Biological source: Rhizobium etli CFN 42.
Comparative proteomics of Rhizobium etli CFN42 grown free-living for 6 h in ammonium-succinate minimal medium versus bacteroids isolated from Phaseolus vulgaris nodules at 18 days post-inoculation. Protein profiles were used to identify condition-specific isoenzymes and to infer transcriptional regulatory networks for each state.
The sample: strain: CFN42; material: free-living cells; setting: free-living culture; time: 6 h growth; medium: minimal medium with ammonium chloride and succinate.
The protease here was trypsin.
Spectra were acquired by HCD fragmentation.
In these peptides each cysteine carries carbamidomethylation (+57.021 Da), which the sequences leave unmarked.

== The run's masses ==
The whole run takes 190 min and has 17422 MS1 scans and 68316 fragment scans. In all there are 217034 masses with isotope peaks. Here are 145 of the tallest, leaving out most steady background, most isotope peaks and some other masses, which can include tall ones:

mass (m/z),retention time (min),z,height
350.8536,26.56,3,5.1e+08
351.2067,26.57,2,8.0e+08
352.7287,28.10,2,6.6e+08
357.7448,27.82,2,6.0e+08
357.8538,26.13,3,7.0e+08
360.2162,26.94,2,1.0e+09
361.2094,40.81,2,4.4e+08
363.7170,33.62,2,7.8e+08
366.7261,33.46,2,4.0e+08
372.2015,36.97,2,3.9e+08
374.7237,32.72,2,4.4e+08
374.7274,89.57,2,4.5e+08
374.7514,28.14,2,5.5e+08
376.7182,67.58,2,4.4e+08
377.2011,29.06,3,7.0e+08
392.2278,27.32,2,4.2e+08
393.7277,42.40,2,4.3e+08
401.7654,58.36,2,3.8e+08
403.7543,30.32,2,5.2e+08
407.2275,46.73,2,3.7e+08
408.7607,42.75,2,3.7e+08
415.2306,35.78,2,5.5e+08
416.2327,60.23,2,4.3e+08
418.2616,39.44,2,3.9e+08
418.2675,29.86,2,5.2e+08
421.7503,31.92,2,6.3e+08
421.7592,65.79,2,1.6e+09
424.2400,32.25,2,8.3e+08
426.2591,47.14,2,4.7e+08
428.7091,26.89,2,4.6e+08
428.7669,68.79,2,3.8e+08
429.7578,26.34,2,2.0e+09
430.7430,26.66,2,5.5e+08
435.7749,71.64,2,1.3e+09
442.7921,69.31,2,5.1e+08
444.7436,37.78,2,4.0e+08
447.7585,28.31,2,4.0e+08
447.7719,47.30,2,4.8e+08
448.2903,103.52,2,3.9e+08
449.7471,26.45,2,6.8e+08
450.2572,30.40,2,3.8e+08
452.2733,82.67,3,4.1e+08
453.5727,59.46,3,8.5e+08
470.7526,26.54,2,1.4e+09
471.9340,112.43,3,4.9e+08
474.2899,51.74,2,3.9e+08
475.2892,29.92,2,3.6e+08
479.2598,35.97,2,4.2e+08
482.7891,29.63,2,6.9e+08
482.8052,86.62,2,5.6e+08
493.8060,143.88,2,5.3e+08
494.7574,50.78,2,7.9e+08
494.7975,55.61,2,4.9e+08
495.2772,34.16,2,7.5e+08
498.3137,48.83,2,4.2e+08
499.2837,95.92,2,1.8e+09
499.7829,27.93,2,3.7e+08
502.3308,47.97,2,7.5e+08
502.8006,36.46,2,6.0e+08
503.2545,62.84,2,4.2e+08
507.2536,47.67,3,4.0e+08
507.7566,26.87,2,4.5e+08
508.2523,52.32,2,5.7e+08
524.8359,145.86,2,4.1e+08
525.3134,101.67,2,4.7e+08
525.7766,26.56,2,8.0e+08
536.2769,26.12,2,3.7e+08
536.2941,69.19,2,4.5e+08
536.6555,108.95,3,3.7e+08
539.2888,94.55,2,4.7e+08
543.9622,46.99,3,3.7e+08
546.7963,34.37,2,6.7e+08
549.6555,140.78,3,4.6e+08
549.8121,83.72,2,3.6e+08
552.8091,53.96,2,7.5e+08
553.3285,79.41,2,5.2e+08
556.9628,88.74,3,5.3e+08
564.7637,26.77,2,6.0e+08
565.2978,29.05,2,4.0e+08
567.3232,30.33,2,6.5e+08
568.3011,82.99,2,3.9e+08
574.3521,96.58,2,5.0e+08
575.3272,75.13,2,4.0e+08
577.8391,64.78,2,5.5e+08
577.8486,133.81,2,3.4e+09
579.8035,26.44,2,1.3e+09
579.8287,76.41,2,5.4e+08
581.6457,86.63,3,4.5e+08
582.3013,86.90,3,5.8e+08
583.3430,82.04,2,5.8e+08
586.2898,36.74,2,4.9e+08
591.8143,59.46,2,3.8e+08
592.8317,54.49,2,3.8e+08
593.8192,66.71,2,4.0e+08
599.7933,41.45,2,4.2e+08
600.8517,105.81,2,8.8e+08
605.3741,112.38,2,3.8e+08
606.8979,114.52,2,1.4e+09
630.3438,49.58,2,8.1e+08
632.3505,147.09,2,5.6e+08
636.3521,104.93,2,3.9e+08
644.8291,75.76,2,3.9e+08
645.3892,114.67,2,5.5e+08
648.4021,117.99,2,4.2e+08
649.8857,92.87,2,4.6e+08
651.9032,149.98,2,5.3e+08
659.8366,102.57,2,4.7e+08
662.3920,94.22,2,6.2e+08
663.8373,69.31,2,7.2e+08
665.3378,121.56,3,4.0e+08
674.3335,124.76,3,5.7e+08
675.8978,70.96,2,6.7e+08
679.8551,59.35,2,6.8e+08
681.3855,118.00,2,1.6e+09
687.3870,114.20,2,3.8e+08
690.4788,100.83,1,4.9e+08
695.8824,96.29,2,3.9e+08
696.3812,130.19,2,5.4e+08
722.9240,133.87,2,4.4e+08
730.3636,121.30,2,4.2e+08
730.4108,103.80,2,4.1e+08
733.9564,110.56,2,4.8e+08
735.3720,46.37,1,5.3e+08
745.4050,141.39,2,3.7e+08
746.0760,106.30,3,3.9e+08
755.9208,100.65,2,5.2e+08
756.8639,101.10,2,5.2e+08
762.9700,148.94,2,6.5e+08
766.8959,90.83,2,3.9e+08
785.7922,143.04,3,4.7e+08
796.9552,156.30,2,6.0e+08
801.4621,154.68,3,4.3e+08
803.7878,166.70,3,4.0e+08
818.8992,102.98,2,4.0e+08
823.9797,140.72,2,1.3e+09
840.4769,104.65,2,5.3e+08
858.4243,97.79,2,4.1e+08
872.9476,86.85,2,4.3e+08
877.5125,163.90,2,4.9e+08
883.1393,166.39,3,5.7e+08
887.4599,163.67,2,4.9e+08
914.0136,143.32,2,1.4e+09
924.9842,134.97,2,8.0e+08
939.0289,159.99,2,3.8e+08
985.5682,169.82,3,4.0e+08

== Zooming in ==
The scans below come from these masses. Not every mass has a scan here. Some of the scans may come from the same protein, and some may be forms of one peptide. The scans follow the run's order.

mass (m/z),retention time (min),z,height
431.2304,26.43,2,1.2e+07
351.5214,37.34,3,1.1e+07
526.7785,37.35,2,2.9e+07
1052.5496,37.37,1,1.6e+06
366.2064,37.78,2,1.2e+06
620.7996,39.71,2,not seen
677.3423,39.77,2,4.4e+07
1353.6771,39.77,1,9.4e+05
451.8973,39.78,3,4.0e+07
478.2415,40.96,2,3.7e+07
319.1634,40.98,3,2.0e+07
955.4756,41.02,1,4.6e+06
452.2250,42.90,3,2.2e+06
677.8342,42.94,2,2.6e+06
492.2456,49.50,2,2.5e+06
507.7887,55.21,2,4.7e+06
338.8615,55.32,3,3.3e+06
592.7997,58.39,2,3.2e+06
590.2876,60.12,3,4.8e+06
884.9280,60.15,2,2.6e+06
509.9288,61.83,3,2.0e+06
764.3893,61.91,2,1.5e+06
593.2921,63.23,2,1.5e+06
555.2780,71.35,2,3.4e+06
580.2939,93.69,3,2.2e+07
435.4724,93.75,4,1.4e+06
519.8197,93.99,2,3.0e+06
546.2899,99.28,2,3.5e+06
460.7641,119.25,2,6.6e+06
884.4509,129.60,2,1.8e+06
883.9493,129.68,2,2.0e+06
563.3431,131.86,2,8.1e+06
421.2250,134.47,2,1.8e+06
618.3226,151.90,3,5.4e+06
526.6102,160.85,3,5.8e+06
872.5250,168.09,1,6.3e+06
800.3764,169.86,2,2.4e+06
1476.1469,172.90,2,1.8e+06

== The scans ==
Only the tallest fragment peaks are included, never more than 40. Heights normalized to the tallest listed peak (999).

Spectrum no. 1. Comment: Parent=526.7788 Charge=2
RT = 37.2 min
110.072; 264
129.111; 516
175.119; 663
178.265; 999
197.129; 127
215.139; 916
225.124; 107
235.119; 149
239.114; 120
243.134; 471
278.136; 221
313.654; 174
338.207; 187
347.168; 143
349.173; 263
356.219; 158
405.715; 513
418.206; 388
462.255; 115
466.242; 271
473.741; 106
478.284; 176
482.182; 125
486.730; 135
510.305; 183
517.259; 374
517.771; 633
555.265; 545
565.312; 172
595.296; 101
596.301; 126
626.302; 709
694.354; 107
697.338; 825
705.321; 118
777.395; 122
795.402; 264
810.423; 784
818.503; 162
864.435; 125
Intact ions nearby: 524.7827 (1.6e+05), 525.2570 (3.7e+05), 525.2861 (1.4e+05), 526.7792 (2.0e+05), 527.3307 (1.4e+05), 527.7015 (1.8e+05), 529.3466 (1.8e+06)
Peak labels:
  215.139 a(2)
  697.338 y(7)
  810.423 y(8)
  626.302 y(6)
  175.119 y(1)
  517.771 prec-H2O^2
  555.265 y(5)
  405.715 y(8)^2
  243.134 b(2)
  418.206 y(4)
  110.072 imm. H
  349.173 y(7)^2
  278.136 y(5)^2
  338.207 b(3)-H2O
  313.654 y(6)^2
  356.219 b(3)
  347.168 y(3)
  462.255 y(9)^2
  225.124 b(2)-H2O
Assignment: EILAAHAGDR
Assignment confidence: very high, 99%
Source protein: Histidine--tRNA ligase (hisS, Q2KC04)

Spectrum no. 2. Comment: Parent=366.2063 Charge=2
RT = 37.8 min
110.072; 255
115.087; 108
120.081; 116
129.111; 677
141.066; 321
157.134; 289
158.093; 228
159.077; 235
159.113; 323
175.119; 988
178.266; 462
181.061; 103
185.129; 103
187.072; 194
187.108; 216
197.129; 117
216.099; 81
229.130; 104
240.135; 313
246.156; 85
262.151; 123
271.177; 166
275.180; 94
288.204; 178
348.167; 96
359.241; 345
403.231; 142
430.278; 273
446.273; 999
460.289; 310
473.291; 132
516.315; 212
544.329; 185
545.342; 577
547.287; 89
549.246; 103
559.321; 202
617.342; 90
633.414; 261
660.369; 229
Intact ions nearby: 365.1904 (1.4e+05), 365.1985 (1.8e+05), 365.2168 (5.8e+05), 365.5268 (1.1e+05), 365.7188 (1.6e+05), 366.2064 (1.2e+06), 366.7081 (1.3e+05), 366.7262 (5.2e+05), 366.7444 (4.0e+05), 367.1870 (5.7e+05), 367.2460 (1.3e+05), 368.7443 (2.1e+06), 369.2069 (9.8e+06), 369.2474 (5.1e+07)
Peak labels:
  446.273 y(4)
  175.119 y(1)
  545.342 y(5)
  359.241 y(3)
  159.113 internal VS-CO
  157.134 internal AI-CO
  159.077 a(2)
  660.369 y(6)
  158.093 y(1)-NH3
  187.108 internal VS
  187.072 b(2)
  288.204 y(2)
  271.177 y(2)-NH3
  185.129 internal AI
Assignment: ADVSAIR
Assignment confidence: high, 95%
Source protein: Putative DNA-binding transcriptional regulator YafY (GGE46_003464, A0A7W6VCW8)

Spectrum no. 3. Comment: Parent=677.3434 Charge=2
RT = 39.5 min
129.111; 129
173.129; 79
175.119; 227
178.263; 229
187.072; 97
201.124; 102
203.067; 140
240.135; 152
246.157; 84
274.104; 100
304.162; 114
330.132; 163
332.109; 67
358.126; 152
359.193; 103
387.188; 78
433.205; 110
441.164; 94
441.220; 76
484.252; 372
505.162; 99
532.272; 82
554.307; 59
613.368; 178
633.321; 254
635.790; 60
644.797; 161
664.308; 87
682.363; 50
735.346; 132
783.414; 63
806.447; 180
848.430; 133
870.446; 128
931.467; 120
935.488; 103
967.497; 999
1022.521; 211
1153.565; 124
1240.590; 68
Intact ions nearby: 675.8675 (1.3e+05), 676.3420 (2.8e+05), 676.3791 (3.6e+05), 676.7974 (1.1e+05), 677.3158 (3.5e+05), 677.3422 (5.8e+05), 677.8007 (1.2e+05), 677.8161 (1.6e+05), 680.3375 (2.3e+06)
Peak labels:
  967.497 y(8)
  484.252 y(8)^2
  175.119 y(1)
  240.135 b(3)-H2O
  870.446 y(7)
  1153.565 y(10)
  304.162 y(2)
  359.193 a(4)
  201.124 b(2)
  274.104 internal SGE
  187.072 internal GE
  173.129 a(2)
  387.188 b(4)
  441.220 y(3)
  1240.590 y(11)
  783.414 y(6)
  554.307 y(4)
  682.363 y(5)
Assignment: LSGEPSTQLHER
Assignment confidence: very high, 99%
Source protein: Probable glutathione S-transferase protein (RHE_PB00095, Q2K220)

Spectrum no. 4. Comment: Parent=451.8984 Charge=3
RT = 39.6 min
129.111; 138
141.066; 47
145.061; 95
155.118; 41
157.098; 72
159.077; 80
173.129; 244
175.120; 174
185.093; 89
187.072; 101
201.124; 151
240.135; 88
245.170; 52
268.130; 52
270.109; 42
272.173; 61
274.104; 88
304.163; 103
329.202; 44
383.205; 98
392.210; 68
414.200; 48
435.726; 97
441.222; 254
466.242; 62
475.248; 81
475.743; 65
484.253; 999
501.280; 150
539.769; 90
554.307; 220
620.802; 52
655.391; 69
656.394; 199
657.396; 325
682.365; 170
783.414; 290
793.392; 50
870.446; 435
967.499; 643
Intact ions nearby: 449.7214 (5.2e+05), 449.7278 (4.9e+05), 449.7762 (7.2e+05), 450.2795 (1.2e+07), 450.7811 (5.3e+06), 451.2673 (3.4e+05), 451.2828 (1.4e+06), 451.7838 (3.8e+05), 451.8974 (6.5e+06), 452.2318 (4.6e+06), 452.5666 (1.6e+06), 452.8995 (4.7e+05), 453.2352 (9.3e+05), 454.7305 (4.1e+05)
The same neutral mass as scan 3, in a different charge state and at about the same time. Recurring here: scan 3's y(2), y(3), y(4), y(5), y(6), y(7), y(8) and y(8)^2.
Peak labels:
  484.253 y(8)^2
  967.499 y(8)
  870.446 y(7)
  783.414 y(6)
  441.222 y(3)
  173.129 a(2)
  554.307 y(4)
  175.120 y(1)
  682.365 y(5)
  201.124 b(2)
  304.163 y(2)
  187.072 internal GE
  383.205 y(6)-H2O^2
  435.726 y(7)^2
  145.061 internal SG
  539.769 y(9)-H2O^2
  185.093 internal PS
  240.135 b(3)-H2O
  274.104 internal SGE
  475.248 y(8)-H2O^2
  159.077 internal GE-CO
  157.098 internal PS-CO
  392.210 y(6)^2
  475.743 y(8)-NH3^2
  620.802 y(11)^2
  414.200 internal PSTQ
Assignment: LSGEPSTQLHER
Assignment confidence: very high, 99%
Source protein: Probable glutathione S-transferase protein (RHE_PB00095, Q2K220)

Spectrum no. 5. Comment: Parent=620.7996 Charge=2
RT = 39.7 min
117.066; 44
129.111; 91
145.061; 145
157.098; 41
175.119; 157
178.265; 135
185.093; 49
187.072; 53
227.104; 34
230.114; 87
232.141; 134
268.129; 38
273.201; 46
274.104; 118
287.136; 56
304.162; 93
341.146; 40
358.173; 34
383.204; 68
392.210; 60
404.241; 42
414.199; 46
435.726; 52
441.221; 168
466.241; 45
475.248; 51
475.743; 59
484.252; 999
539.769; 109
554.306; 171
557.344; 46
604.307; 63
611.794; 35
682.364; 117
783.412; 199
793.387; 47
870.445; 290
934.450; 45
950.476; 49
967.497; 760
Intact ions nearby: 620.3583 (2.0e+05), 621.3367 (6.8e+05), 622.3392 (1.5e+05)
Compared with scan 3, the neutral mass is about 113.09 Da lighter. The peaks in common include that scan's y(2), y(3), y(4), y(5), y(6), y(7), y(8) and y(8)^2. Shifted by that mass: scan 3's b(4) to 274.104 (b(3) here).
Peak labels:
  484.252 y(8)^2
  967.497 y(8)
  870.445 y(7)
  783.412 y(6)
  554.306 y(4)
  441.221 y(3)
  175.119 y(1)
  145.061 b(2)
  274.104 b(3)
  682.364 y(5)
  539.769 y(9)-H2O^2
  304.162 y(2)
  230.114 internal TQ
  383.204 y(6)-H2O^2
  392.210 y(6)^2
  475.743 y(8)-NH3^2
  287.136 y(2)-NH3
  187.072 internal GE
  435.726 y(7)^2
  475.248 y(8)-H2O^2
  185.093 internal PS
  950.476 y(8)-NH3
  414.199 internal PSTQ
  117.066 a(2)
  157.098 internal PS-CO
  611.794 prec-H2O^2
  227.104 internal EP
Assignment: SGEPSTQLHER
Assignment confidence: very high, 99%
Source protein: Probable glutathione S-transferase protein (RHE_PB00095, Q2K220)

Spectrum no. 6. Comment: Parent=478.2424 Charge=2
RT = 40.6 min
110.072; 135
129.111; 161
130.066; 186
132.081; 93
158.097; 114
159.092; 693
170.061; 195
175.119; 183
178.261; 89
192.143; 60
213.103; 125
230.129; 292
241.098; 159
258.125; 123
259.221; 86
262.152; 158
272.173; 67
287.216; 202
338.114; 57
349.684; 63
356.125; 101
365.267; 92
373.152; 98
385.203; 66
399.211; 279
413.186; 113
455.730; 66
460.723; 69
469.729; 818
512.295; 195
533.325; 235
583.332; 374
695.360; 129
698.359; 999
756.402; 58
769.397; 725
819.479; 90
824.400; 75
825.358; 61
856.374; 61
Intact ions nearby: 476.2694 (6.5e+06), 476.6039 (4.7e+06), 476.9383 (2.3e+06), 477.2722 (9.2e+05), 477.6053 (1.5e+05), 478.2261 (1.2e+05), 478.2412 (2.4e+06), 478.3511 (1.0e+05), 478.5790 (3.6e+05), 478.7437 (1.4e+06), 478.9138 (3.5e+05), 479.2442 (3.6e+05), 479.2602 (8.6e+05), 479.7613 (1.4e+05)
Peak labels:
  698.359 y(6)
  469.729 prec-NH3^2
  769.397 y(7)
  159.092 imm. W
  583.332 y(5)
  230.129 a(2)
  399.211 y(3)
  512.295 y(4)
  175.119 y(1)
  262.152 y(2)
  110.072 imm. H
  258.125 b(2)
  373.152 b(3)
  385.203 y(7)^2
  349.684 y(6)^2
Assignment: WADAIHSR
Assignment confidence: very high, 99%
Source protein: Probable glutathione S-transferase protein (RHE_PB00095, Q2K220)

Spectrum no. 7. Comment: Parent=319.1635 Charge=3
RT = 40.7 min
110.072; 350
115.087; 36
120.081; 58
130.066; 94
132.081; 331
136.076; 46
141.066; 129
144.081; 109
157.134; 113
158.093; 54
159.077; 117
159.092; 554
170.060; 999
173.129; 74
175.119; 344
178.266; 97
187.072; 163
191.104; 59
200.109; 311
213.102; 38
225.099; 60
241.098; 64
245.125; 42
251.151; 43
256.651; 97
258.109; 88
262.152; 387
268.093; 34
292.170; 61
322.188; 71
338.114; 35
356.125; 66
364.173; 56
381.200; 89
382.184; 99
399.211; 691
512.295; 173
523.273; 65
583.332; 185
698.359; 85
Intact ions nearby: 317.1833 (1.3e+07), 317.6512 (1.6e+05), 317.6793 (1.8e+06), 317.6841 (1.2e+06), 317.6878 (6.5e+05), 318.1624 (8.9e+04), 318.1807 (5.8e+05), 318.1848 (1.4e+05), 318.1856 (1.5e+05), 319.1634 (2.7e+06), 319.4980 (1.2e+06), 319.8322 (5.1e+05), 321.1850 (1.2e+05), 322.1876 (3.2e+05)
The same neutral mass as scan 6, at another charge and at about the same time. Recurring here: scan 6's y(1), y(2), y(3), y(4), y(5) and y(6).
Peak labels:
  399.211 y(3)
  159.092 imm. W
  262.152 y(2)
  110.072 imm. H
  175.119 y(1)
  200.109 y(3)^2
  583.332 y(5)
  512.295 y(4)
  187.072 internal AD
  159.077 internal AD-CO
  382.184 y(3)-NH3
  256.651 y(4)^2
  381.200 y(3)-H2O
  258.109 internal ADA
  698.359 y(6)
  322.188 internal AIH
  292.170 y(5)^2
  225.099 internal HS
  191.104 y(3)-H2O^2
  158.093 y(1)-NH3
  251.151 internal IH
  245.125 y(2)-NH3
Assignment: WADAIHSR
Assignment confidence: very high, 99%
Source protein: Probable glutathione S-transferase protein (RHE_PB00095, Q2K220)

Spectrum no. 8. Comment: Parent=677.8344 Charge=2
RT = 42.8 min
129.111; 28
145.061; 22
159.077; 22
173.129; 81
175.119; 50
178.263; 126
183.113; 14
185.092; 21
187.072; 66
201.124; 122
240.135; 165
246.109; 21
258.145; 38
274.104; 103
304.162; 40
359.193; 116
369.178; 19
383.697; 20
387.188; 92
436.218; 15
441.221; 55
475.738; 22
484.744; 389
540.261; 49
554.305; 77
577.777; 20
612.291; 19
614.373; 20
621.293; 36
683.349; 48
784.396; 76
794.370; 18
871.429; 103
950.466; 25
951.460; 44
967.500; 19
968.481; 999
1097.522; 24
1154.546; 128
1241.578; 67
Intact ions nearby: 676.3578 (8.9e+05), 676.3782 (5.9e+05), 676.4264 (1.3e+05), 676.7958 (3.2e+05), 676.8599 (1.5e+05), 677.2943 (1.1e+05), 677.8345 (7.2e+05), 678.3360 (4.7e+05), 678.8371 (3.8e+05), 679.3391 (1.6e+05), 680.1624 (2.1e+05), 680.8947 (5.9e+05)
Compared with scan 4, this peptide measures about 0.98 Da heavier. Shared peaks include scan 4's b(2), y(1), y(2), y(3) and y(4). Shifted by that mass, divided by the ion's charge: that scan's y(5) to 683.349, y(6) to 784.396, y(7) to 871.429, y(7)^2 to 436.218, y(8) to 968.481.
Peak labels:
  968.481 y(8)
  484.744 y(8)^2
  240.135 b(3)-H2O
  1154.546 y(10)
  201.124 b(2)
  359.193 a(4)
  871.429 y(7)
  274.104 internal SGE
  387.188 b(4)
  173.129 a(2)
  554.305 y(4)
  784.396 y(6)
  1241.578 y(11)
  187.072 internal GE
  441.221 y(3)
  175.119 y(1)
  540.261 y(9)-H2O^2
  683.349 y(5)
  951.460 y(8)-NH3
  304.162 y(2)
  258.145 b(3)
  621.293 y(11)^2
  950.466 y(8)-H2O
  1097.522 y(9)
  475.738 y(8)-H2O^2
  159.077 internal GE-CO
  145.061 internal SG
  185.092 internal PS
  383.697 y(6)-H2O^2
  577.777 y(10)^2
  612.291 y(11)-H2O^2
  369.178 b(4)-H2O
  436.218 y(7)^2
  183.113 b(2)-H2O
Assignment: LSGEPSTQ[Deamidated]LHER
Assignment confidence: very high, 99%
Source protein: Probable glutathione S-transferase protein (RHE_PB00095, Q2K220)

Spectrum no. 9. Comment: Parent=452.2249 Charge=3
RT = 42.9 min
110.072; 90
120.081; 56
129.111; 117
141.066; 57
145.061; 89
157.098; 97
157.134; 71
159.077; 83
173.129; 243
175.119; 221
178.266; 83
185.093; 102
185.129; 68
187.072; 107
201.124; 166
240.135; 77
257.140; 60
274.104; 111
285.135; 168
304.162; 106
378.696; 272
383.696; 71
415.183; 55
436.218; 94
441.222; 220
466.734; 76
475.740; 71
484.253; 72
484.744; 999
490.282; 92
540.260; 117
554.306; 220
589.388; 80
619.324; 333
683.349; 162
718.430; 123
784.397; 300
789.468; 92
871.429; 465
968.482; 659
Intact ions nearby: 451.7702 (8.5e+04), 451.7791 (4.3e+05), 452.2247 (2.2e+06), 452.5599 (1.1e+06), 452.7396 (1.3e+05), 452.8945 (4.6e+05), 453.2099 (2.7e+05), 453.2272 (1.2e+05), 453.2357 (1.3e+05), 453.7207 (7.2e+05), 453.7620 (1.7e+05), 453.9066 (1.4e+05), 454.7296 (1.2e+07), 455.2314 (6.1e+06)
Same neutral mass as scan 8, in a different charge state and at about the same time. The peaks in common include scan 8's y(3), y(4), y(5), y(6), y(7), y(7)^2, y(8) and y(8)^2.
Peak labels:
  484.744 y(8)^2
  968.482 y(8)
  871.429 y(7)
  784.397 y(6)
  173.129 a(2)
  175.119 y(1)
  554.306 y(4)
  441.222 y(3)
  201.124 b(2)
  683.349 y(5)
  540.260 y(9)-H2O^2
  274.104 internal SGE
  187.072 internal GE
  304.162 y(2)
  185.093 internal PS
  157.098 internal PS-CO
  436.218 y(7)^2
  110.072 imm. H
  145.061 internal SG
  159.077 internal GE-CO
  240.135 b(3)-H2O
  383.696 y(6)-H2O^2
  475.740 y(8)-H2O^2
  415.183 internal EPST
Assignment: LSGEPSTQ[Deamidated]LHER
Assignment confidence: very high, 99%
Source protein: Probable glutathione S-transferase protein (RHE_PB00095, Q2K220)

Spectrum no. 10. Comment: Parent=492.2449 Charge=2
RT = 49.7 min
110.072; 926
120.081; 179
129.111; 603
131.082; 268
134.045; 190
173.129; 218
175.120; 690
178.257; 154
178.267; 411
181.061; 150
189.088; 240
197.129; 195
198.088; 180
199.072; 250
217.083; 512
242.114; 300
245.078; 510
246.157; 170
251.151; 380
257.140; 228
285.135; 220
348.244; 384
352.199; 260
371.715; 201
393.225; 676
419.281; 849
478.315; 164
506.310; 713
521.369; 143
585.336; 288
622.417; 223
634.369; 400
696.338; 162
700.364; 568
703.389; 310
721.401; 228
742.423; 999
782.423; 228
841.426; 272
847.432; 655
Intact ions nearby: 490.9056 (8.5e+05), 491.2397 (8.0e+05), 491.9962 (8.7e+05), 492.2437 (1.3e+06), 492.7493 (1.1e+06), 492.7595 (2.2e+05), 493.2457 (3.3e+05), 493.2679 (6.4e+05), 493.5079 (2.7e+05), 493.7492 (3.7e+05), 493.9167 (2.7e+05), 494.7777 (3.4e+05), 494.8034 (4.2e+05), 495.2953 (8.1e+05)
Peak labels:
  110.072 imm. H
  506.310 b(5)
  393.225 b(4)
  245.078 y(2)-H2O
  634.369 b(6)
  251.151 b(2)
  703.389 b(7)-H2O
  352.199 b(7)-H2O^2
  721.401 b(7)
  134.045 y(1)
  478.315 a(5)
Assignment: HLAALQSED
Assignment confidence: high, 95%
Source protein: RNA pyrophosphohydrolase (ialA, Q2K2W3)

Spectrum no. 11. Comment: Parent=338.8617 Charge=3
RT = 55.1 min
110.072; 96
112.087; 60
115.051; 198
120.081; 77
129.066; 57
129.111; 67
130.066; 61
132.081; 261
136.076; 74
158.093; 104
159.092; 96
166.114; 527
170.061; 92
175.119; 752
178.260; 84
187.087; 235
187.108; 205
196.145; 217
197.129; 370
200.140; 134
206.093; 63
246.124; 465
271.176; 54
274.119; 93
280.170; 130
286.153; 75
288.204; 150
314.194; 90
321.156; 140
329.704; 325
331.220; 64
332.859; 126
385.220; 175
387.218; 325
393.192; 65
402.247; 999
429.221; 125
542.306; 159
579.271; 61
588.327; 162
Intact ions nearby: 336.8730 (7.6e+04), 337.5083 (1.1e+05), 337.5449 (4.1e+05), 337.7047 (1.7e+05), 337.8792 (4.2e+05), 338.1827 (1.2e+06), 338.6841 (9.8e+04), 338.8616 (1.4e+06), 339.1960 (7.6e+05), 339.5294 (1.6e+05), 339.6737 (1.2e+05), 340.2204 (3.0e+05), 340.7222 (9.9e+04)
Peak labels:
  175.119 y(1)
  166.114 y(2)^2
  387.218 y(6)^2
  329.704 y(5)^2
  385.220 internal LDR
  542.306 y(4)-NH3
  280.170 y(4)^2
  332.859 prec-H2O^3
  429.221 y(3)-NH3
  158.093 y(1)-NH3
  314.194 y(2)-NH3
  331.220 y(2)
  112.087 imm. R-NH3
Assignment: QLDVLDRR
Assignment confidence: very high, 99%
Source protein: Probable glutathione S-transferase protein (RHE_PB00095, Q2K220)

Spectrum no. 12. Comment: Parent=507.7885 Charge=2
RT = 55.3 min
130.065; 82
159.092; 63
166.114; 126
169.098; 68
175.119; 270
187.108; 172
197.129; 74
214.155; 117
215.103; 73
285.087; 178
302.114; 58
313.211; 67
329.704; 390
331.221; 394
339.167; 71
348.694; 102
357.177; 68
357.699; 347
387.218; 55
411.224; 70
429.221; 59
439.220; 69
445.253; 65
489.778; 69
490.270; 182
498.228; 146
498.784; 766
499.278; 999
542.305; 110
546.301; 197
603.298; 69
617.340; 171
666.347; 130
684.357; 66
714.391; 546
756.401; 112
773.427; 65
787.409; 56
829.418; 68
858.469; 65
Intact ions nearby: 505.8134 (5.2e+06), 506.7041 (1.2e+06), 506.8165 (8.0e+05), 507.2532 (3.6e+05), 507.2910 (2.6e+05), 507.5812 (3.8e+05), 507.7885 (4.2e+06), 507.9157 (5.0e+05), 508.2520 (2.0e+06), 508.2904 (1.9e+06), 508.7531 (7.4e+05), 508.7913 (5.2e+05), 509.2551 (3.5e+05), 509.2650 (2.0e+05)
Same neutral mass as scan 11, at another charge and at about the same time. Recurring here: scan 11's y(1), y(2), y(5)^2 and y(6)^2.
Peak labels:
  499.278 prec-NH3^2
  498.784 prec-H2O^2
  331.221 y(2)
  329.704 y(5)^2
  175.119 y(1)
  187.108 internal DV-CO
  666.347 b(6)-H2O
  214.155 a(2)
  756.401 y(6)-NH3
  542.305 y(4)-NH3
  215.103 internal DV
  339.167 b(3)-H2O
  439.220 b(4)-NH3
  357.177 b(3)
  313.211 y(2)-H2O
  684.357 b(6)
  773.427 y(6)
  429.221 y(3)-NH3
  387.218 y(6)^2
Assignment: QLDVLDRR
Assignment confidence: very high, 99%
Source protein: Probable glutathione S-transferase protein (RHE_PB00095, Q2K220)

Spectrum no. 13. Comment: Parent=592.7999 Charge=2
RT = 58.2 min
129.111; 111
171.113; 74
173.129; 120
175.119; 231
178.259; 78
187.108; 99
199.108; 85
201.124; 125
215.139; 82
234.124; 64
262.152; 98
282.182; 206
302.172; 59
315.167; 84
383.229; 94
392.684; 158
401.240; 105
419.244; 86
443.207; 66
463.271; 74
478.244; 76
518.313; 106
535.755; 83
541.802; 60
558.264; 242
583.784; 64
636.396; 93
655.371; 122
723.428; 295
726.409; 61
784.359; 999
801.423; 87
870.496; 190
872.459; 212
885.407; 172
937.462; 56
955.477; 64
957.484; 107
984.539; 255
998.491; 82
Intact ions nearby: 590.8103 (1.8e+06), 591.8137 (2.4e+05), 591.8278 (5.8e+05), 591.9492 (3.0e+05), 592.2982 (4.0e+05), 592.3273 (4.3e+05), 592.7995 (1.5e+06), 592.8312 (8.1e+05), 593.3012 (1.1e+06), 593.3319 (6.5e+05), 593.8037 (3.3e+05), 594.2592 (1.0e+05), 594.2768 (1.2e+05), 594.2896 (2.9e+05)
Peak labels:
  784.359 y(7)
  558.264 y(5)
  175.119 y(1)
  282.182 b(3)-H2O
  885.407 y(8)
  392.684 y(7)^2
  201.124 internal SL
  173.129 internal SL-CO
  401.240 b(4)
  187.108 b(2)
  383.229 b(4)-H2O
  199.108 internal TP
  215.139 internal LT
  998.491 y(9)
  171.113 internal TP-CO
  443.207 y(8)^2
  302.172 internal SLT
Assignment: VSLTPEPNGDR
Assignment confidence: very high, 99%
Source protein: 4-hydroxy-3-methylbut-2-en-1-yl diphosphate synthase (flavodoxin) (ispG, Q2K333)

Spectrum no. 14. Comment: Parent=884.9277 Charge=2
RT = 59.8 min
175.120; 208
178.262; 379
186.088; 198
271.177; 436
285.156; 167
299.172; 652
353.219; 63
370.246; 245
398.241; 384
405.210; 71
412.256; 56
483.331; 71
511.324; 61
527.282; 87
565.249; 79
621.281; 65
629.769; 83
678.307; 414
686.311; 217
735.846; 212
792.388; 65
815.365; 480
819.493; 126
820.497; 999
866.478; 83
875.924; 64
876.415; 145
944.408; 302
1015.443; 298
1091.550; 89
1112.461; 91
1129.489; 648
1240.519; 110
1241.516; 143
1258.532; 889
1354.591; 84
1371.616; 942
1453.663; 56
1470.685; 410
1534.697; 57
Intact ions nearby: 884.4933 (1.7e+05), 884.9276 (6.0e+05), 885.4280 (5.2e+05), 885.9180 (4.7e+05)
Peak labels:
  1371.616 y(12)
  1258.532 y(11)
  299.172 b(4)
  1129.489 y(10)
  815.365 y(7)
  271.177 a(4)
  678.307 y(6)
  1470.685 y(13)
  398.241 b(5)
  944.408 y(8)
  1015.443 y(9)
  370.246 a(5)
  686.311 y(12)^2
  735.846 y(13)^2
  175.120 y(1)
  186.088 b(3)
  876.415 prec-NH3^2
  1241.516 y(11)-NH3
  1240.519 y(11)-H2O
  1112.461 y(10)-NH3
  1091.550 b(11)
  1354.591 y(12)-NH3
  629.769 y(11)^2
  565.249 y(10)^2
  405.210 y(3)
  483.331 a(6)
  621.281 y(5)
  792.388 y(14)^2
  875.924 prec-H2O^2
  511.324 b(6)
  1453.663 y(13)-NH3
Assignment: GGAIVLENAEHGSETER
Assignment confidence: very high, 99%
Source protein: Probable adenylate cyclase protein (RHE_CH02493, Q2K7B6)

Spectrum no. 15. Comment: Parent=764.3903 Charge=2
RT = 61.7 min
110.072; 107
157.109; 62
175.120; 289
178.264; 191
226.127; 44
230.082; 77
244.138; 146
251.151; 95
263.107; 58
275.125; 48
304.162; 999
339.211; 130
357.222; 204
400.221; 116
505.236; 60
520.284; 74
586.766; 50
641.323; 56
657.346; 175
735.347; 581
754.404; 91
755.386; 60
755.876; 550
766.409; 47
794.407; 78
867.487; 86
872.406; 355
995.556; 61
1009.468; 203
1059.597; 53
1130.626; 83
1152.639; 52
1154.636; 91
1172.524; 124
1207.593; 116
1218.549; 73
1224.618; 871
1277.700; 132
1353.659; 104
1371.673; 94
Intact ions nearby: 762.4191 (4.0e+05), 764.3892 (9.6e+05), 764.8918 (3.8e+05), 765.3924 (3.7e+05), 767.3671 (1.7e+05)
Peak labels:
  304.162 y(2)
  1224.618 b(12)
  755.876 prec-NH3^2
  175.120 y(1)
  1207.593 b(12)-NH3
  1353.659 b(13)
  1371.673 y(13)
  754.404 b(7)
  867.487 b(8)
  520.284 y(10)-H2O^2
  157.109 y(1)-H2O
  995.556 b(9)
  755.386 prec-H2O^2
  641.323 b(6)
Assignment: RGCPVAIIQGGDER
Assignment confidence: very high, 99%
Source protein: Histidine--tRNA ligase (hisS, Q2KC04)

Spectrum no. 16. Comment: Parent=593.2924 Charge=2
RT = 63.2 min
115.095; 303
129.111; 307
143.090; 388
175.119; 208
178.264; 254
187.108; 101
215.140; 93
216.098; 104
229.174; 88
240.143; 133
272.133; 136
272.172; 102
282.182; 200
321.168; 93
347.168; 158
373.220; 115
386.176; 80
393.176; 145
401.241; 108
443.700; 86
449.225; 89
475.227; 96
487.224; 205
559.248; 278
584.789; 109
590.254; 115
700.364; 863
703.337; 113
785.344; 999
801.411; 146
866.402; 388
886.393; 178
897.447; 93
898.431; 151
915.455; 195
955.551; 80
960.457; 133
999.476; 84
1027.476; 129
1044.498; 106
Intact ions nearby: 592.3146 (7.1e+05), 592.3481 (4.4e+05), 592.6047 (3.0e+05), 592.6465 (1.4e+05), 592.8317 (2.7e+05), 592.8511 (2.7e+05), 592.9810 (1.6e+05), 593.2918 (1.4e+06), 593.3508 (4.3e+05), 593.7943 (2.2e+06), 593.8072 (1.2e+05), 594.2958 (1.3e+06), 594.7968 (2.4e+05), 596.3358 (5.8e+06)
Relative to scan 13, this peptide measures about 0.99 Da heavier. Recurring here: that scan's b(2), b(4) and y(1). Moved by the same mass, divided by the ion's charge: scan 13's y(5) to 559.248, y(7) to 785.344, y(7)^2 to 393.176, y(8) to 886.393, y(8)^2 to 443.700.
Peak labels:
  785.344 y(7)
  559.248 y(5)
  175.119 y(1)
  282.182 b(3)-H2O
  886.393 y(8)
  347.168 y(3)
  393.176 y(7)^2
  272.133 y(2)-H2O
  401.241 b(4)
  187.108 b(2)
  443.700 y(8)^2
  999.476 y(9)
Assignment: VSLTPEPN[Deamidated]GDR
Assignment confidence: very high, 98%
Source protein: 4-hydroxy-3-methylbut-2-en-1-yl diphosphate synthase (flavodoxin) (ispG, Q2K333)

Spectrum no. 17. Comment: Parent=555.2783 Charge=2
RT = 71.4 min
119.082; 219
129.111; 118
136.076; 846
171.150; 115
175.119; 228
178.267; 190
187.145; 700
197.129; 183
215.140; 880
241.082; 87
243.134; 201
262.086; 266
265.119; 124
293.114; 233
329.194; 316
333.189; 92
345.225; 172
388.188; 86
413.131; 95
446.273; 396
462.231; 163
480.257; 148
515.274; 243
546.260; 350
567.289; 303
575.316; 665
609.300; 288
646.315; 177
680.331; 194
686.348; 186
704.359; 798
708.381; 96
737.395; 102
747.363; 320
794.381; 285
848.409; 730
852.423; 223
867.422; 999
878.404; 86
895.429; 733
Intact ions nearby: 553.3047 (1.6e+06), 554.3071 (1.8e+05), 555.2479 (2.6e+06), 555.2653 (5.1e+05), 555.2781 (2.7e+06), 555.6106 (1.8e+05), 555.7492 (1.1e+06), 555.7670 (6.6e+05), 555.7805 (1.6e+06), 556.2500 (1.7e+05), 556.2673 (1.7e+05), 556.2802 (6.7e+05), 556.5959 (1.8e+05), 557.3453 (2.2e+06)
Peak labels:
  867.422 y(7)
  215.140 a(2)
  136.076 imm. Y
  704.359 y(6)
  575.316 y(5)
  446.273 y(4)
  293.114 internal YE
  175.119 y(1)
  243.134 b(2)
  686.348 y(6)-H2O
  345.225 y(3)
  265.119 internal YE-CO
  388.188 b(3)-H2O
Assignment: ELYEETGIR
Assignment confidence: very high, 99%
Source protein: RNA pyrophosphohydrolase (ialA, Q2K2W3)
Looks chimeric with: TCTTMWPGR [z=2] - b(2) 262.086, y(3) 329.194, y(4) 515.274, y(5) 646.315, y(6) 747.363, y(7) 848.409

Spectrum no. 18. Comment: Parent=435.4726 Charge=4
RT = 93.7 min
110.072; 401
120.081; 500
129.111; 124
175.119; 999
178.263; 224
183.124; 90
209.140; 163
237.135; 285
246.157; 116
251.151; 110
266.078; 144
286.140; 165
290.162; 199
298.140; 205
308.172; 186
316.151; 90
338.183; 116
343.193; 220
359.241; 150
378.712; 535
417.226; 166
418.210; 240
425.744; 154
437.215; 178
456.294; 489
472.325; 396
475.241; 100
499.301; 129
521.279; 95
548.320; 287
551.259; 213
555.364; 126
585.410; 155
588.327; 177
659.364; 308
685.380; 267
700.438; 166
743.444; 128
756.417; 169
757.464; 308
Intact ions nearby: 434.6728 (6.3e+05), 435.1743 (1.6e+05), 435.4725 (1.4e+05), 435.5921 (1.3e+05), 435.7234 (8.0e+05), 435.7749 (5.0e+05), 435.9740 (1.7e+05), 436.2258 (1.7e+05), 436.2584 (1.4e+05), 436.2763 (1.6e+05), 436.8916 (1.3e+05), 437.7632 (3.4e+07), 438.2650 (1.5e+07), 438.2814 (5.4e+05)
Peak labels:
  175.119 y(1)
  120.081 imm. F
  110.072 imm. H
  548.320 y(4)
  237.135 b(2)
  685.380 y(5)
  418.210 y(3)-NH3
  343.193 y(5)^2
  551.259 b(5)
  290.162 b(3)-H2O
  308.172 b(3)
  437.215 b(4)
  417.226 y(3)-H2O
  209.140 a(2)
  338.183 y(2)
  251.151 internal IH
  521.279 y(8)^2
Assignment: HVAENFNEIHLPYR
Assignment confidence: very high, 99%
Source protein: Histidine--tRNA ligase (hisS, Q2KC04)

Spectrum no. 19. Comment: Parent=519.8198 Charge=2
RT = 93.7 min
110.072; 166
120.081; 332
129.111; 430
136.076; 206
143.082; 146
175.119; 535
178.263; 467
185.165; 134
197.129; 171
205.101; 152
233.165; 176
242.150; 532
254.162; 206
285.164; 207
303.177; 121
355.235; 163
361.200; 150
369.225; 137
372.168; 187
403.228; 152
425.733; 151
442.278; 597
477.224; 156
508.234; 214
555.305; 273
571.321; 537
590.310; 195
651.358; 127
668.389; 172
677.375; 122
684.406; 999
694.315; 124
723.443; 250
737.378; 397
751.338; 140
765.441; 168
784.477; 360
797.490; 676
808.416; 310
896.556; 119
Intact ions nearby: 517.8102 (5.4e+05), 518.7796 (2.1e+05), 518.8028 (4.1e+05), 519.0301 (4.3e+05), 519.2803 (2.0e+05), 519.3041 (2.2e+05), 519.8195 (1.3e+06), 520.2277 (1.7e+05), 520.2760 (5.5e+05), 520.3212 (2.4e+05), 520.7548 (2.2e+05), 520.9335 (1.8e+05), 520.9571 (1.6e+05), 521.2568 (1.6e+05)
Peak labels:
  684.406 y(6)
  571.321 y(5)
  175.119 y(1)
  242.150 internal AAV
  355.235 b(4)
  403.228 y(3)
Assignment: IAAVLPADLR
Assignment confidence: low, 55%
Alternative assignments: other (low, 45%)
Source protein: Putative DNA-binding transcriptional regulator YafY (GGE46_003464, A0A7W6VCW8), if the peptide is right
Looks chimeric with: SFHIWPPR [z=2] - y(3) 369.225, b(3) 372.168, y(4) 555.305, y(5) 668.389

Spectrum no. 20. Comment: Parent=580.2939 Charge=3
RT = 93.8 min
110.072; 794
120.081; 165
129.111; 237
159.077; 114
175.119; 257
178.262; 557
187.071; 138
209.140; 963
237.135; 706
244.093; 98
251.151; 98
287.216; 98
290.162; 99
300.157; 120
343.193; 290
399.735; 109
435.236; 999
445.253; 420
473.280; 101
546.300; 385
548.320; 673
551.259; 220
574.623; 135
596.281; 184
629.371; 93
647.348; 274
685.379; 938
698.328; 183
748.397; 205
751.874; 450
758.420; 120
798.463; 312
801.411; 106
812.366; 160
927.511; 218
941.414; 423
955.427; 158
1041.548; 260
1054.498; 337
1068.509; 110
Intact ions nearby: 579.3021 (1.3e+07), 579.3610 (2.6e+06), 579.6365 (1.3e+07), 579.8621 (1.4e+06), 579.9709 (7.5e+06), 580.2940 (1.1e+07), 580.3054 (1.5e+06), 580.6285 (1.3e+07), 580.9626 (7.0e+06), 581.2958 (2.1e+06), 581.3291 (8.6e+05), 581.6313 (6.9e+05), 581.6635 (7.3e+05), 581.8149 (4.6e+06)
The same neutral mass as scan 18, at another charge and at about the same time. Shared peaks include scan 18's b(2), b(5), y(1), y(4), y(5) and y(5)^2.
Peak labels:
  435.236 y(3)
  209.140 a(2)
  685.379 y(5)
  110.072 imm. H
  237.135 b(2)
  548.320 y(4)
  751.874 y(12)^2
  941.414 b(8)
  1054.498 b(9)
  798.463 y(6)
  343.193 y(5)^2
  1041.548 y(8)
  175.119 y(1)
  551.259 b(5)
  927.511 y(7)
  596.281 b(10)^2
  698.328 b(6)
  120.081 imm. F
  812.366 b(7)
  574.623 prec-NH3^3
  300.157 internal VAE
  399.735 y(6)^2
  801.411 y(13)^2
  290.162 b(3)-H2O
  251.151 internal IH
  244.093 internal EN
Assignment: HVAENFNEIHLPYR
Assignment confidence: very high, 99%
Source protein: Histidine--tRNA ligase (hisS, Q2KC04)

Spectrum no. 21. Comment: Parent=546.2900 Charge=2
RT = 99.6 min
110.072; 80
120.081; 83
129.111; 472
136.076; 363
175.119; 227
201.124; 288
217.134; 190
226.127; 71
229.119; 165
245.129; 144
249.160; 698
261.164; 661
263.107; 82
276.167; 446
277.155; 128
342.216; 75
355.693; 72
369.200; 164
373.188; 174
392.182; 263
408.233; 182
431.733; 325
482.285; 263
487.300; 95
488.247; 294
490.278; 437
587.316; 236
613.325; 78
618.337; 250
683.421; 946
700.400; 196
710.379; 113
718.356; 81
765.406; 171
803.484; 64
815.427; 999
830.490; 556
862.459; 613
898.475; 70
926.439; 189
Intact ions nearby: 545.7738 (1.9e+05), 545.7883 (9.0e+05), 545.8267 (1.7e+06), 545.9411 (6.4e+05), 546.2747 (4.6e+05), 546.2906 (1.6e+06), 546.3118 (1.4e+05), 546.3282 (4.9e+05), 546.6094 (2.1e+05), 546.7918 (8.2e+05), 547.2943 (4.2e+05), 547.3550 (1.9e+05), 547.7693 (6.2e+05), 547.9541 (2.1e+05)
Peak labels:
  815.427 y(7)
  249.160 a(2)
  276.167 y(2)
  136.076 imm. Y
  488.247 y(4)
  392.182 b(3)
  587.316 y(5)
  175.119 y(1)
  700.400 y(6)
  373.188 y(3)-H2O
  277.155 b(2)
Assignment: YIDIVPDTR
Assignment confidence: very high, 99%
Source protein: Hypothetical conserved protein (RHE_CH02426, Q2K7I2)

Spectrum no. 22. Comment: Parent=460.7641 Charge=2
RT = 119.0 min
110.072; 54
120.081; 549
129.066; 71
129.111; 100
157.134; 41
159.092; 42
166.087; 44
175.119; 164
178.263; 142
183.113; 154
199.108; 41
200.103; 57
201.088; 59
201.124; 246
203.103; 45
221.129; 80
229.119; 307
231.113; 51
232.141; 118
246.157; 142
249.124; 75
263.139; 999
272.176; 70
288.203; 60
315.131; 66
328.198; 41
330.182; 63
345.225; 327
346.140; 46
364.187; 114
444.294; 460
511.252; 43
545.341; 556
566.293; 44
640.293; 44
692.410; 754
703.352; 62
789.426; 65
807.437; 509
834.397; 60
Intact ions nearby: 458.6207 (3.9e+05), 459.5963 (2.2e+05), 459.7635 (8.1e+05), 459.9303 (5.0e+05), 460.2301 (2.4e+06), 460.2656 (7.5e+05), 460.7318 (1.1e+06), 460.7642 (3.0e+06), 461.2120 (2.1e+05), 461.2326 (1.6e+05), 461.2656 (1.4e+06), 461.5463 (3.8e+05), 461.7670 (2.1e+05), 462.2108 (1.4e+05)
Peak labels:
  692.410 y(6)
  545.341 y(5)
  120.081 imm. F
  807.437 y(7)
  444.294 y(4)
  345.225 y(3)
  229.119 b(2)
  201.124 a(2)
  175.119 y(1)
  232.141 y(2)
  221.129 internal FT-CO
  249.124 internal FT
  789.426 y(7)-H2O
  231.113 internal FT-H2O
  328.198 y(3)-NH3
Assignment: LDFTVIGR
Assignment confidence: very high, 99%
Source protein: Probable adenylate cyclase protein (RHE_CH02493, Q2K7B6)

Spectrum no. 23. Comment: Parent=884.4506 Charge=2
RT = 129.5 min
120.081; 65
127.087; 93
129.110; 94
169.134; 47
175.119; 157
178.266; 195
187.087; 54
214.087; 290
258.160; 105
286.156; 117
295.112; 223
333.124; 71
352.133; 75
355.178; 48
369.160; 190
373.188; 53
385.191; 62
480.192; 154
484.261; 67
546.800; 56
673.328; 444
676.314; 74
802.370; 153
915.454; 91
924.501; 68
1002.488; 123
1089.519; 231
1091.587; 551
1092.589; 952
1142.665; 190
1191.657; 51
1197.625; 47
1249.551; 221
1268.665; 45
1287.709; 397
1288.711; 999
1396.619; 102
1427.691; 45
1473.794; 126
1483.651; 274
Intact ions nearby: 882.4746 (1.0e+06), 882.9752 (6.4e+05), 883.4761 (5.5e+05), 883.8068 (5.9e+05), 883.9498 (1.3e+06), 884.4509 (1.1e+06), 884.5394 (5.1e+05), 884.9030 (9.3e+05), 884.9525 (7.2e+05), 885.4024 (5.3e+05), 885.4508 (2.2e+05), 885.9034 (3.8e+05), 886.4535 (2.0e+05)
Peak labels:
  1288.711 y(13) isotope
  1092.589 y(11) isotope
  1091.587 y(11)
  1287.709 y(13)
  295.112 b(2)
  175.119 y(1)
  480.192 b(4)
  352.133 b(3)
  676.314 b(6)
  333.124 internal M[Oxidation]GQ
  120.081 imm. F
Assignment: FM[Oxidation]GQPVPATGFSIGVSR with an M+1 precursor
Assignment confidence: high, 90%
Source protein: Histidine--tRNA ligase (hisS, Q2KC04)

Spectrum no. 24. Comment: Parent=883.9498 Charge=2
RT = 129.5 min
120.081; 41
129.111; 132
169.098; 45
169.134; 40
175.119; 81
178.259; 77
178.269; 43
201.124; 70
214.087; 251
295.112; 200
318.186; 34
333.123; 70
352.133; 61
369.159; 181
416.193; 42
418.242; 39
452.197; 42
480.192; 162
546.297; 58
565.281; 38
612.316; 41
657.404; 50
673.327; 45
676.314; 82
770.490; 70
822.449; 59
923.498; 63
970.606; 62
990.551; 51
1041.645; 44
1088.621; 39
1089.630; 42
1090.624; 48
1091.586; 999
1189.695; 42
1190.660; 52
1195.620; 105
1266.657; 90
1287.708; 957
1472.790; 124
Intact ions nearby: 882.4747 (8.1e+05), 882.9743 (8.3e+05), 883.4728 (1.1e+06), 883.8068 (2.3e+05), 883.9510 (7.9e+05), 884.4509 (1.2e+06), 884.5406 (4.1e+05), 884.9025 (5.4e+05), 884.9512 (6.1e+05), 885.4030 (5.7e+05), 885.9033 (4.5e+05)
Peak labels:
  1091.586 y(11)
  1287.708 y(13)
  295.112 b(2)
  480.192 b(4)
  1472.790 y(15)
  676.314 b(6)
  175.119 y(1)
  201.124 internal SI
  333.123 internal M[Oxidation]GQ
  923.498 y(9)
  352.133 b(3)
  822.449 y(8)
  546.297 y(11)^2
  1190.660 y(12)
  169.098 internal PA
  416.193 b(4)-CH4SO
  452.197 a(4)
  120.081 imm. F
  612.316 b(6)-CH4SO
  418.242 y(4)
Assignment: FM[Oxidation]GQPVPATGFSIGVSR
Assignment confidence: very high, 99%
Source protein: Histidine--tRNA ligase (hisS, Q2KC04)

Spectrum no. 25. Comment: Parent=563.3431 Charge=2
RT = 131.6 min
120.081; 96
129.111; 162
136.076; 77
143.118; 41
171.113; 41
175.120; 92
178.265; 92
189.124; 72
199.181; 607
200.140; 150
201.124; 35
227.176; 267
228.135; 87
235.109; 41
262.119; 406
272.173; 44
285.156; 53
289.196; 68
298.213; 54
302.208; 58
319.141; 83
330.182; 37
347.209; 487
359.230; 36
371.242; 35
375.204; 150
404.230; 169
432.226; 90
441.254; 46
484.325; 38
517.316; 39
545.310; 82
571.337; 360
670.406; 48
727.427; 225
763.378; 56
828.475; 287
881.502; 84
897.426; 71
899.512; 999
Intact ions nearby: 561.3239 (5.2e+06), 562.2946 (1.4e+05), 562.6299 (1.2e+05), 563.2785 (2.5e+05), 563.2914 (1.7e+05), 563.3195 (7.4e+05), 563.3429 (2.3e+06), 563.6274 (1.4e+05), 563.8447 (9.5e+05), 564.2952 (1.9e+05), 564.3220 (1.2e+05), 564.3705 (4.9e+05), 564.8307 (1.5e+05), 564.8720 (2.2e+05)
Peak labels:
  899.512 y(8)
  199.181 a(2)
  571.337 y(4)
  828.475 y(7)
  227.176 b(2)
  727.427 y(6)
  175.120 y(1)
  881.502 y(8)-H2O
  298.213 b(3)
  670.406 y(5)
  441.254 y(8)-H2O^2
Assignment: LIATGVPIWR
Assignment confidence: very high, 99%
Source protein: Probable adenylate cyclase protein (RHE_CH02493, Q2K7B6)

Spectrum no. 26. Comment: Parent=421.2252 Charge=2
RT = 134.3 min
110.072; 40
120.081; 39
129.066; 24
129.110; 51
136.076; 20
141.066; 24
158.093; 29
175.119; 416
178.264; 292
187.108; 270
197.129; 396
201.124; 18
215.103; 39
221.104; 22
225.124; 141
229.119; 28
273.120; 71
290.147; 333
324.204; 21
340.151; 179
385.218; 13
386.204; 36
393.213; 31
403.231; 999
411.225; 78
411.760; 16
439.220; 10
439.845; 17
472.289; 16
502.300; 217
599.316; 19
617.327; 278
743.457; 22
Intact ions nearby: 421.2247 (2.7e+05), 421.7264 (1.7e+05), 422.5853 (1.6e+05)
Peak labels:
  403.231 y(3)
  175.119 y(1)
  197.129 a(2)
  290.147 y(2)
  617.327 y(5)
  187.108 internal DV-CO
  502.300 y(4)
  340.151 b(3)
  225.124 b(2)
  411.225 a(4)
  273.120 y(2)-NH3
  215.103 internal DV
  386.204 y(3)-NH3
  158.093 y(1)-NH3
  229.119 internal LD
  599.316 y(5)-H2O
  201.124 internal LD-CO
  385.218 y(3)-H2O
  439.220 b(4)
Assignment: [Gln->pyro-Glu]-QLDVLDR
Assignment confidence: very high, 99%
Source protein: Probable glutathione S-transferase protein (RHE_PB00095, Q2K220)

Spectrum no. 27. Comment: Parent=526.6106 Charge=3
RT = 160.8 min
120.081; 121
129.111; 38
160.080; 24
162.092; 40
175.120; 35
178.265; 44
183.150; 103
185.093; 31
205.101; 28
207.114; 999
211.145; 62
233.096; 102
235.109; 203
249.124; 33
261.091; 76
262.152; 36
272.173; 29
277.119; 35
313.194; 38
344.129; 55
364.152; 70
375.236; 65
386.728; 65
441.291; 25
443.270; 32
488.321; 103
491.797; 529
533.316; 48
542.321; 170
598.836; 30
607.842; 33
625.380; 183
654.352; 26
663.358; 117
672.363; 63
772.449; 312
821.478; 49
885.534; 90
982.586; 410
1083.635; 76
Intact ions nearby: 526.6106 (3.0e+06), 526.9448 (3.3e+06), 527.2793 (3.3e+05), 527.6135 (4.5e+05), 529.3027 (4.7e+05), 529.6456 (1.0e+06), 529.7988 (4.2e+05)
Peak labels:
  207.114 a(2)
  491.797 y(8)^2
  982.586 y(8)
  772.449 y(6)
  235.109 b(2)
  625.380 y(5)
  542.321 y(9)^2
  120.081 imm. F
  663.358 y(11)-H2O^2
  488.321 y(4)
  183.150 internal PI-CO
  233.096 internal MT
  885.534 y(7)
  261.091 internal EM
  1083.635 y(9)
  364.152 b(3)
  386.728 y(6)^2
  375.236 y(3)
  672.363 y(11)^2
  211.145 internal PI
  533.316 y(9)-H2O^2
  313.194 y(5)^2
  262.152 y(2)
  175.120 y(1)
  277.119 internal FE
  607.842 y(10)^2
  249.124 internal FE-CO
  443.270 y(7)^2
  598.836 y(10)-H2O^2
  205.101 internal MT-CO
Assignment: SFEMTPIFHLLSR
Assignment confidence: very high, 99%
Source protein: Probable adenylate cyclase protein (RHE_CH02493, Q2K7B6)

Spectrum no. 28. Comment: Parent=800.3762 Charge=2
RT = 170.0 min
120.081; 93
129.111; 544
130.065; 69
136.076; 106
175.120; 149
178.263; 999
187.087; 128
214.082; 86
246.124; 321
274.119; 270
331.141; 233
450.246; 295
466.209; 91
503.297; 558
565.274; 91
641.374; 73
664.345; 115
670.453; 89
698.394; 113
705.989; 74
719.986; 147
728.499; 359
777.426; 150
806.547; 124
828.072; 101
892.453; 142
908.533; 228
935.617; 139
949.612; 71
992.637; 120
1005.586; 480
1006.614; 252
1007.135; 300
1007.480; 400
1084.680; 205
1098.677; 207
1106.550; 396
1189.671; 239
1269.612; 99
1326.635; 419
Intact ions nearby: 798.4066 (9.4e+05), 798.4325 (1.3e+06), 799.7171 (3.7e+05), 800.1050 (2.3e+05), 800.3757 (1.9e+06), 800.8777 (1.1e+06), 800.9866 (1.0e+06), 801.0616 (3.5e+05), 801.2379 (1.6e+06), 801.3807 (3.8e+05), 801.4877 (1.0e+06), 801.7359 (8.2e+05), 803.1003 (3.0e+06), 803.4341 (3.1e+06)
Peak labels:
  1326.635 y(12)
  1007.480 y(9)
  1106.550 y(10)
  246.124 a(2)
  450.246 y(4)
  274.119 b(2)
  331.141 b(3)
  777.426 y(7)
  175.120 y(1)
  892.453 y(8)
  664.345 y(6)
  136.076 imm. Y
  1269.612 y(11)
  120.081 imm. F
  565.274 y(5)
Assignment: SWGYVDDIVDGFAR
Assignment confidence: very high, 99%
Source protein: Probable UDP-glucose 4-epimerase protein (RHE_CH03195, Q2K5C6)

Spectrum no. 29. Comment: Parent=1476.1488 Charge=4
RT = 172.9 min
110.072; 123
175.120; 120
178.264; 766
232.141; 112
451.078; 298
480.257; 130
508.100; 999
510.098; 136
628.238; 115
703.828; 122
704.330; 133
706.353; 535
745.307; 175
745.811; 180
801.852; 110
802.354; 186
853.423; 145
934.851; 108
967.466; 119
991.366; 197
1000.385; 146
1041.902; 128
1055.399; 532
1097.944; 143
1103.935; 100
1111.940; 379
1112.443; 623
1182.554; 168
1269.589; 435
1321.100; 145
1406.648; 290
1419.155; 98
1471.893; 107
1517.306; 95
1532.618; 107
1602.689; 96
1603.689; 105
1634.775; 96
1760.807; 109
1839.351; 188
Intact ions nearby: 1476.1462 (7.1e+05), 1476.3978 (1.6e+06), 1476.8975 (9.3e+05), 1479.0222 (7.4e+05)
Peak labels: -
Assignment: no confident match

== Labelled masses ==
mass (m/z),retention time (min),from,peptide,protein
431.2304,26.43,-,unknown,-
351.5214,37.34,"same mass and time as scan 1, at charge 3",EILAAHAGDR,hisS
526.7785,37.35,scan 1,EILAAHAGDR,hisS
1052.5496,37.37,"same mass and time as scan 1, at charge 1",EILAAHAGDR,hisS
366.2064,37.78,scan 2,ADVSAIR,Putative DNA-binding transcriptional regulator YafY (A0A7W6VCW8)
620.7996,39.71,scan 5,SGEPSTQLHER,Probable glutathione S-transferase protein (Q2K220)
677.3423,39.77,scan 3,LSGEPSTQLHER,Probable glutathione S-transferase protein (Q2K220)
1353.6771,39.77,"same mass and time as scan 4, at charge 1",LSGEPSTQLHER,Probable glutathione S-transferase protein (Q2K220)
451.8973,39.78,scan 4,LSGEPSTQLHER,Probable glutathione S-transferase protein (Q2K220)
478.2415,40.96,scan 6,WADAIHSR,Probable glutathione S-transferase protein (Q2K220)
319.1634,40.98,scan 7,WADAIHSR,Probable glutathione S-transferase protein (Q2K220)
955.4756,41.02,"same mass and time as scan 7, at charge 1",WADAIHSR,Probable glutathione S-transferase protein (Q2K220)
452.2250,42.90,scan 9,LSGEPSTQ[Deamidated]LHER,Probable glutathione S-transferase protein (Q2K220)
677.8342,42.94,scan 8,LSGEPSTQ[Deamidated]LHER,Probable glutathione S-transferase protein (Q2K220)
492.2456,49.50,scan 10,HLAALQSED,ialA
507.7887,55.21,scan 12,QLDVLDRR,Probable glutathione S-transferase protein (Q2K220)
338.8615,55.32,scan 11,QLDVLDRR,Probable glutathione S-transferase protein (Q2K220)
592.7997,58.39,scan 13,VSLTPEPNGDR,ispG
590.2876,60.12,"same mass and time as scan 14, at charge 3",GGAIVLENAEHGSETER,Probable adenylate cyclase protein (Q2K7B6)
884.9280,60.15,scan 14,GGAIVLENAEHGSETER,Probable adenylate cyclase protein (Q2K7B6)
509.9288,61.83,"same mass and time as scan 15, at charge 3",RGCPVAIIQGGDER,hisS
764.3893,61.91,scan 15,RGCPVAIIQGGDER,hisS
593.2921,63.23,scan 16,VSLTPEPN[Deamidated]GDR,ispG
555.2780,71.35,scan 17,ELYEETGIR,ialA
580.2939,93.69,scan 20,HVAENFNEIHLPYR,hisS
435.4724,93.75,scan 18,HVAENFNEIHLPYR,hisS
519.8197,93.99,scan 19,IAAVLPADLR (uncertain),"Putative DNA-binding transcriptional regulator YafY (A0A7W6VCW8), if the peptide is right"
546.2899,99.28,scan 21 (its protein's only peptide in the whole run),YIDIVPDTR,Hypothetical conserved protein (Q2K7I2) (rests on one peptide)
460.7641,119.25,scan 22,LDFTVIGR,Probable adenylate cyclase protein (Q2K7B6)
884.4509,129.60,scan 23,FM[Oxidation]GQPVPATGFSIGVSR with an M+1 precursor,hisS
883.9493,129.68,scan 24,FM[Oxidation]GQPVPATGFSIGVSR,hisS
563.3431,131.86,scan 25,LIATGVPIWR,Probable adenylate cyclase protein (Q2K7B6)
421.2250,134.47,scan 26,[Gln->pyro-Glu]-QLDVLDR,Probable glutathione S-transferase protein (Q2K220)
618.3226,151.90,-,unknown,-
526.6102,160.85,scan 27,SFEMTPIFHLLSR,Probable adenylate cyclase protein (Q2K7B6)
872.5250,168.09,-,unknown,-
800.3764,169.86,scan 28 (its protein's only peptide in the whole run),SWGYVDDIVDGFAR,Probable UDP-glucose 4-epimerase protein (Q2K5C6) (rests on one peptide)
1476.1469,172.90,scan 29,unknown,-

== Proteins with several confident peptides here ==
- Scans 1, 15, 18, 20, 23 and 24: 4 peptides of Histidine--tRNA ligase (hisS, Q2KC04). These scans cover residues 143-156, 391-407, 476-489 and 536-545 of its 552 residues.
- Scans 3, 4, 5, 6, 7, 8, 9, 11, 12 and 26: 5 peptides of Probable glutathione S-transferase protein (RHE_PB00095, Q2K220). These scans cover residues 187-194, 243-250 and 262-273 of its 291 residues.
- Scans 10 and 17: 2 peptides of RNA pyrophosphohydrolase (ialA, Q2K2W3). These scans cover residues 68-76 and 169-177 of its 177 residues.
- Scans 14, 22, 25 and 27: 4 peptides of Probable adenylate cyclase protein (RHE_CH02493, Q2K7B6). These scans cover residues 46-55, 77-106 and 342-349 of its 407 residues.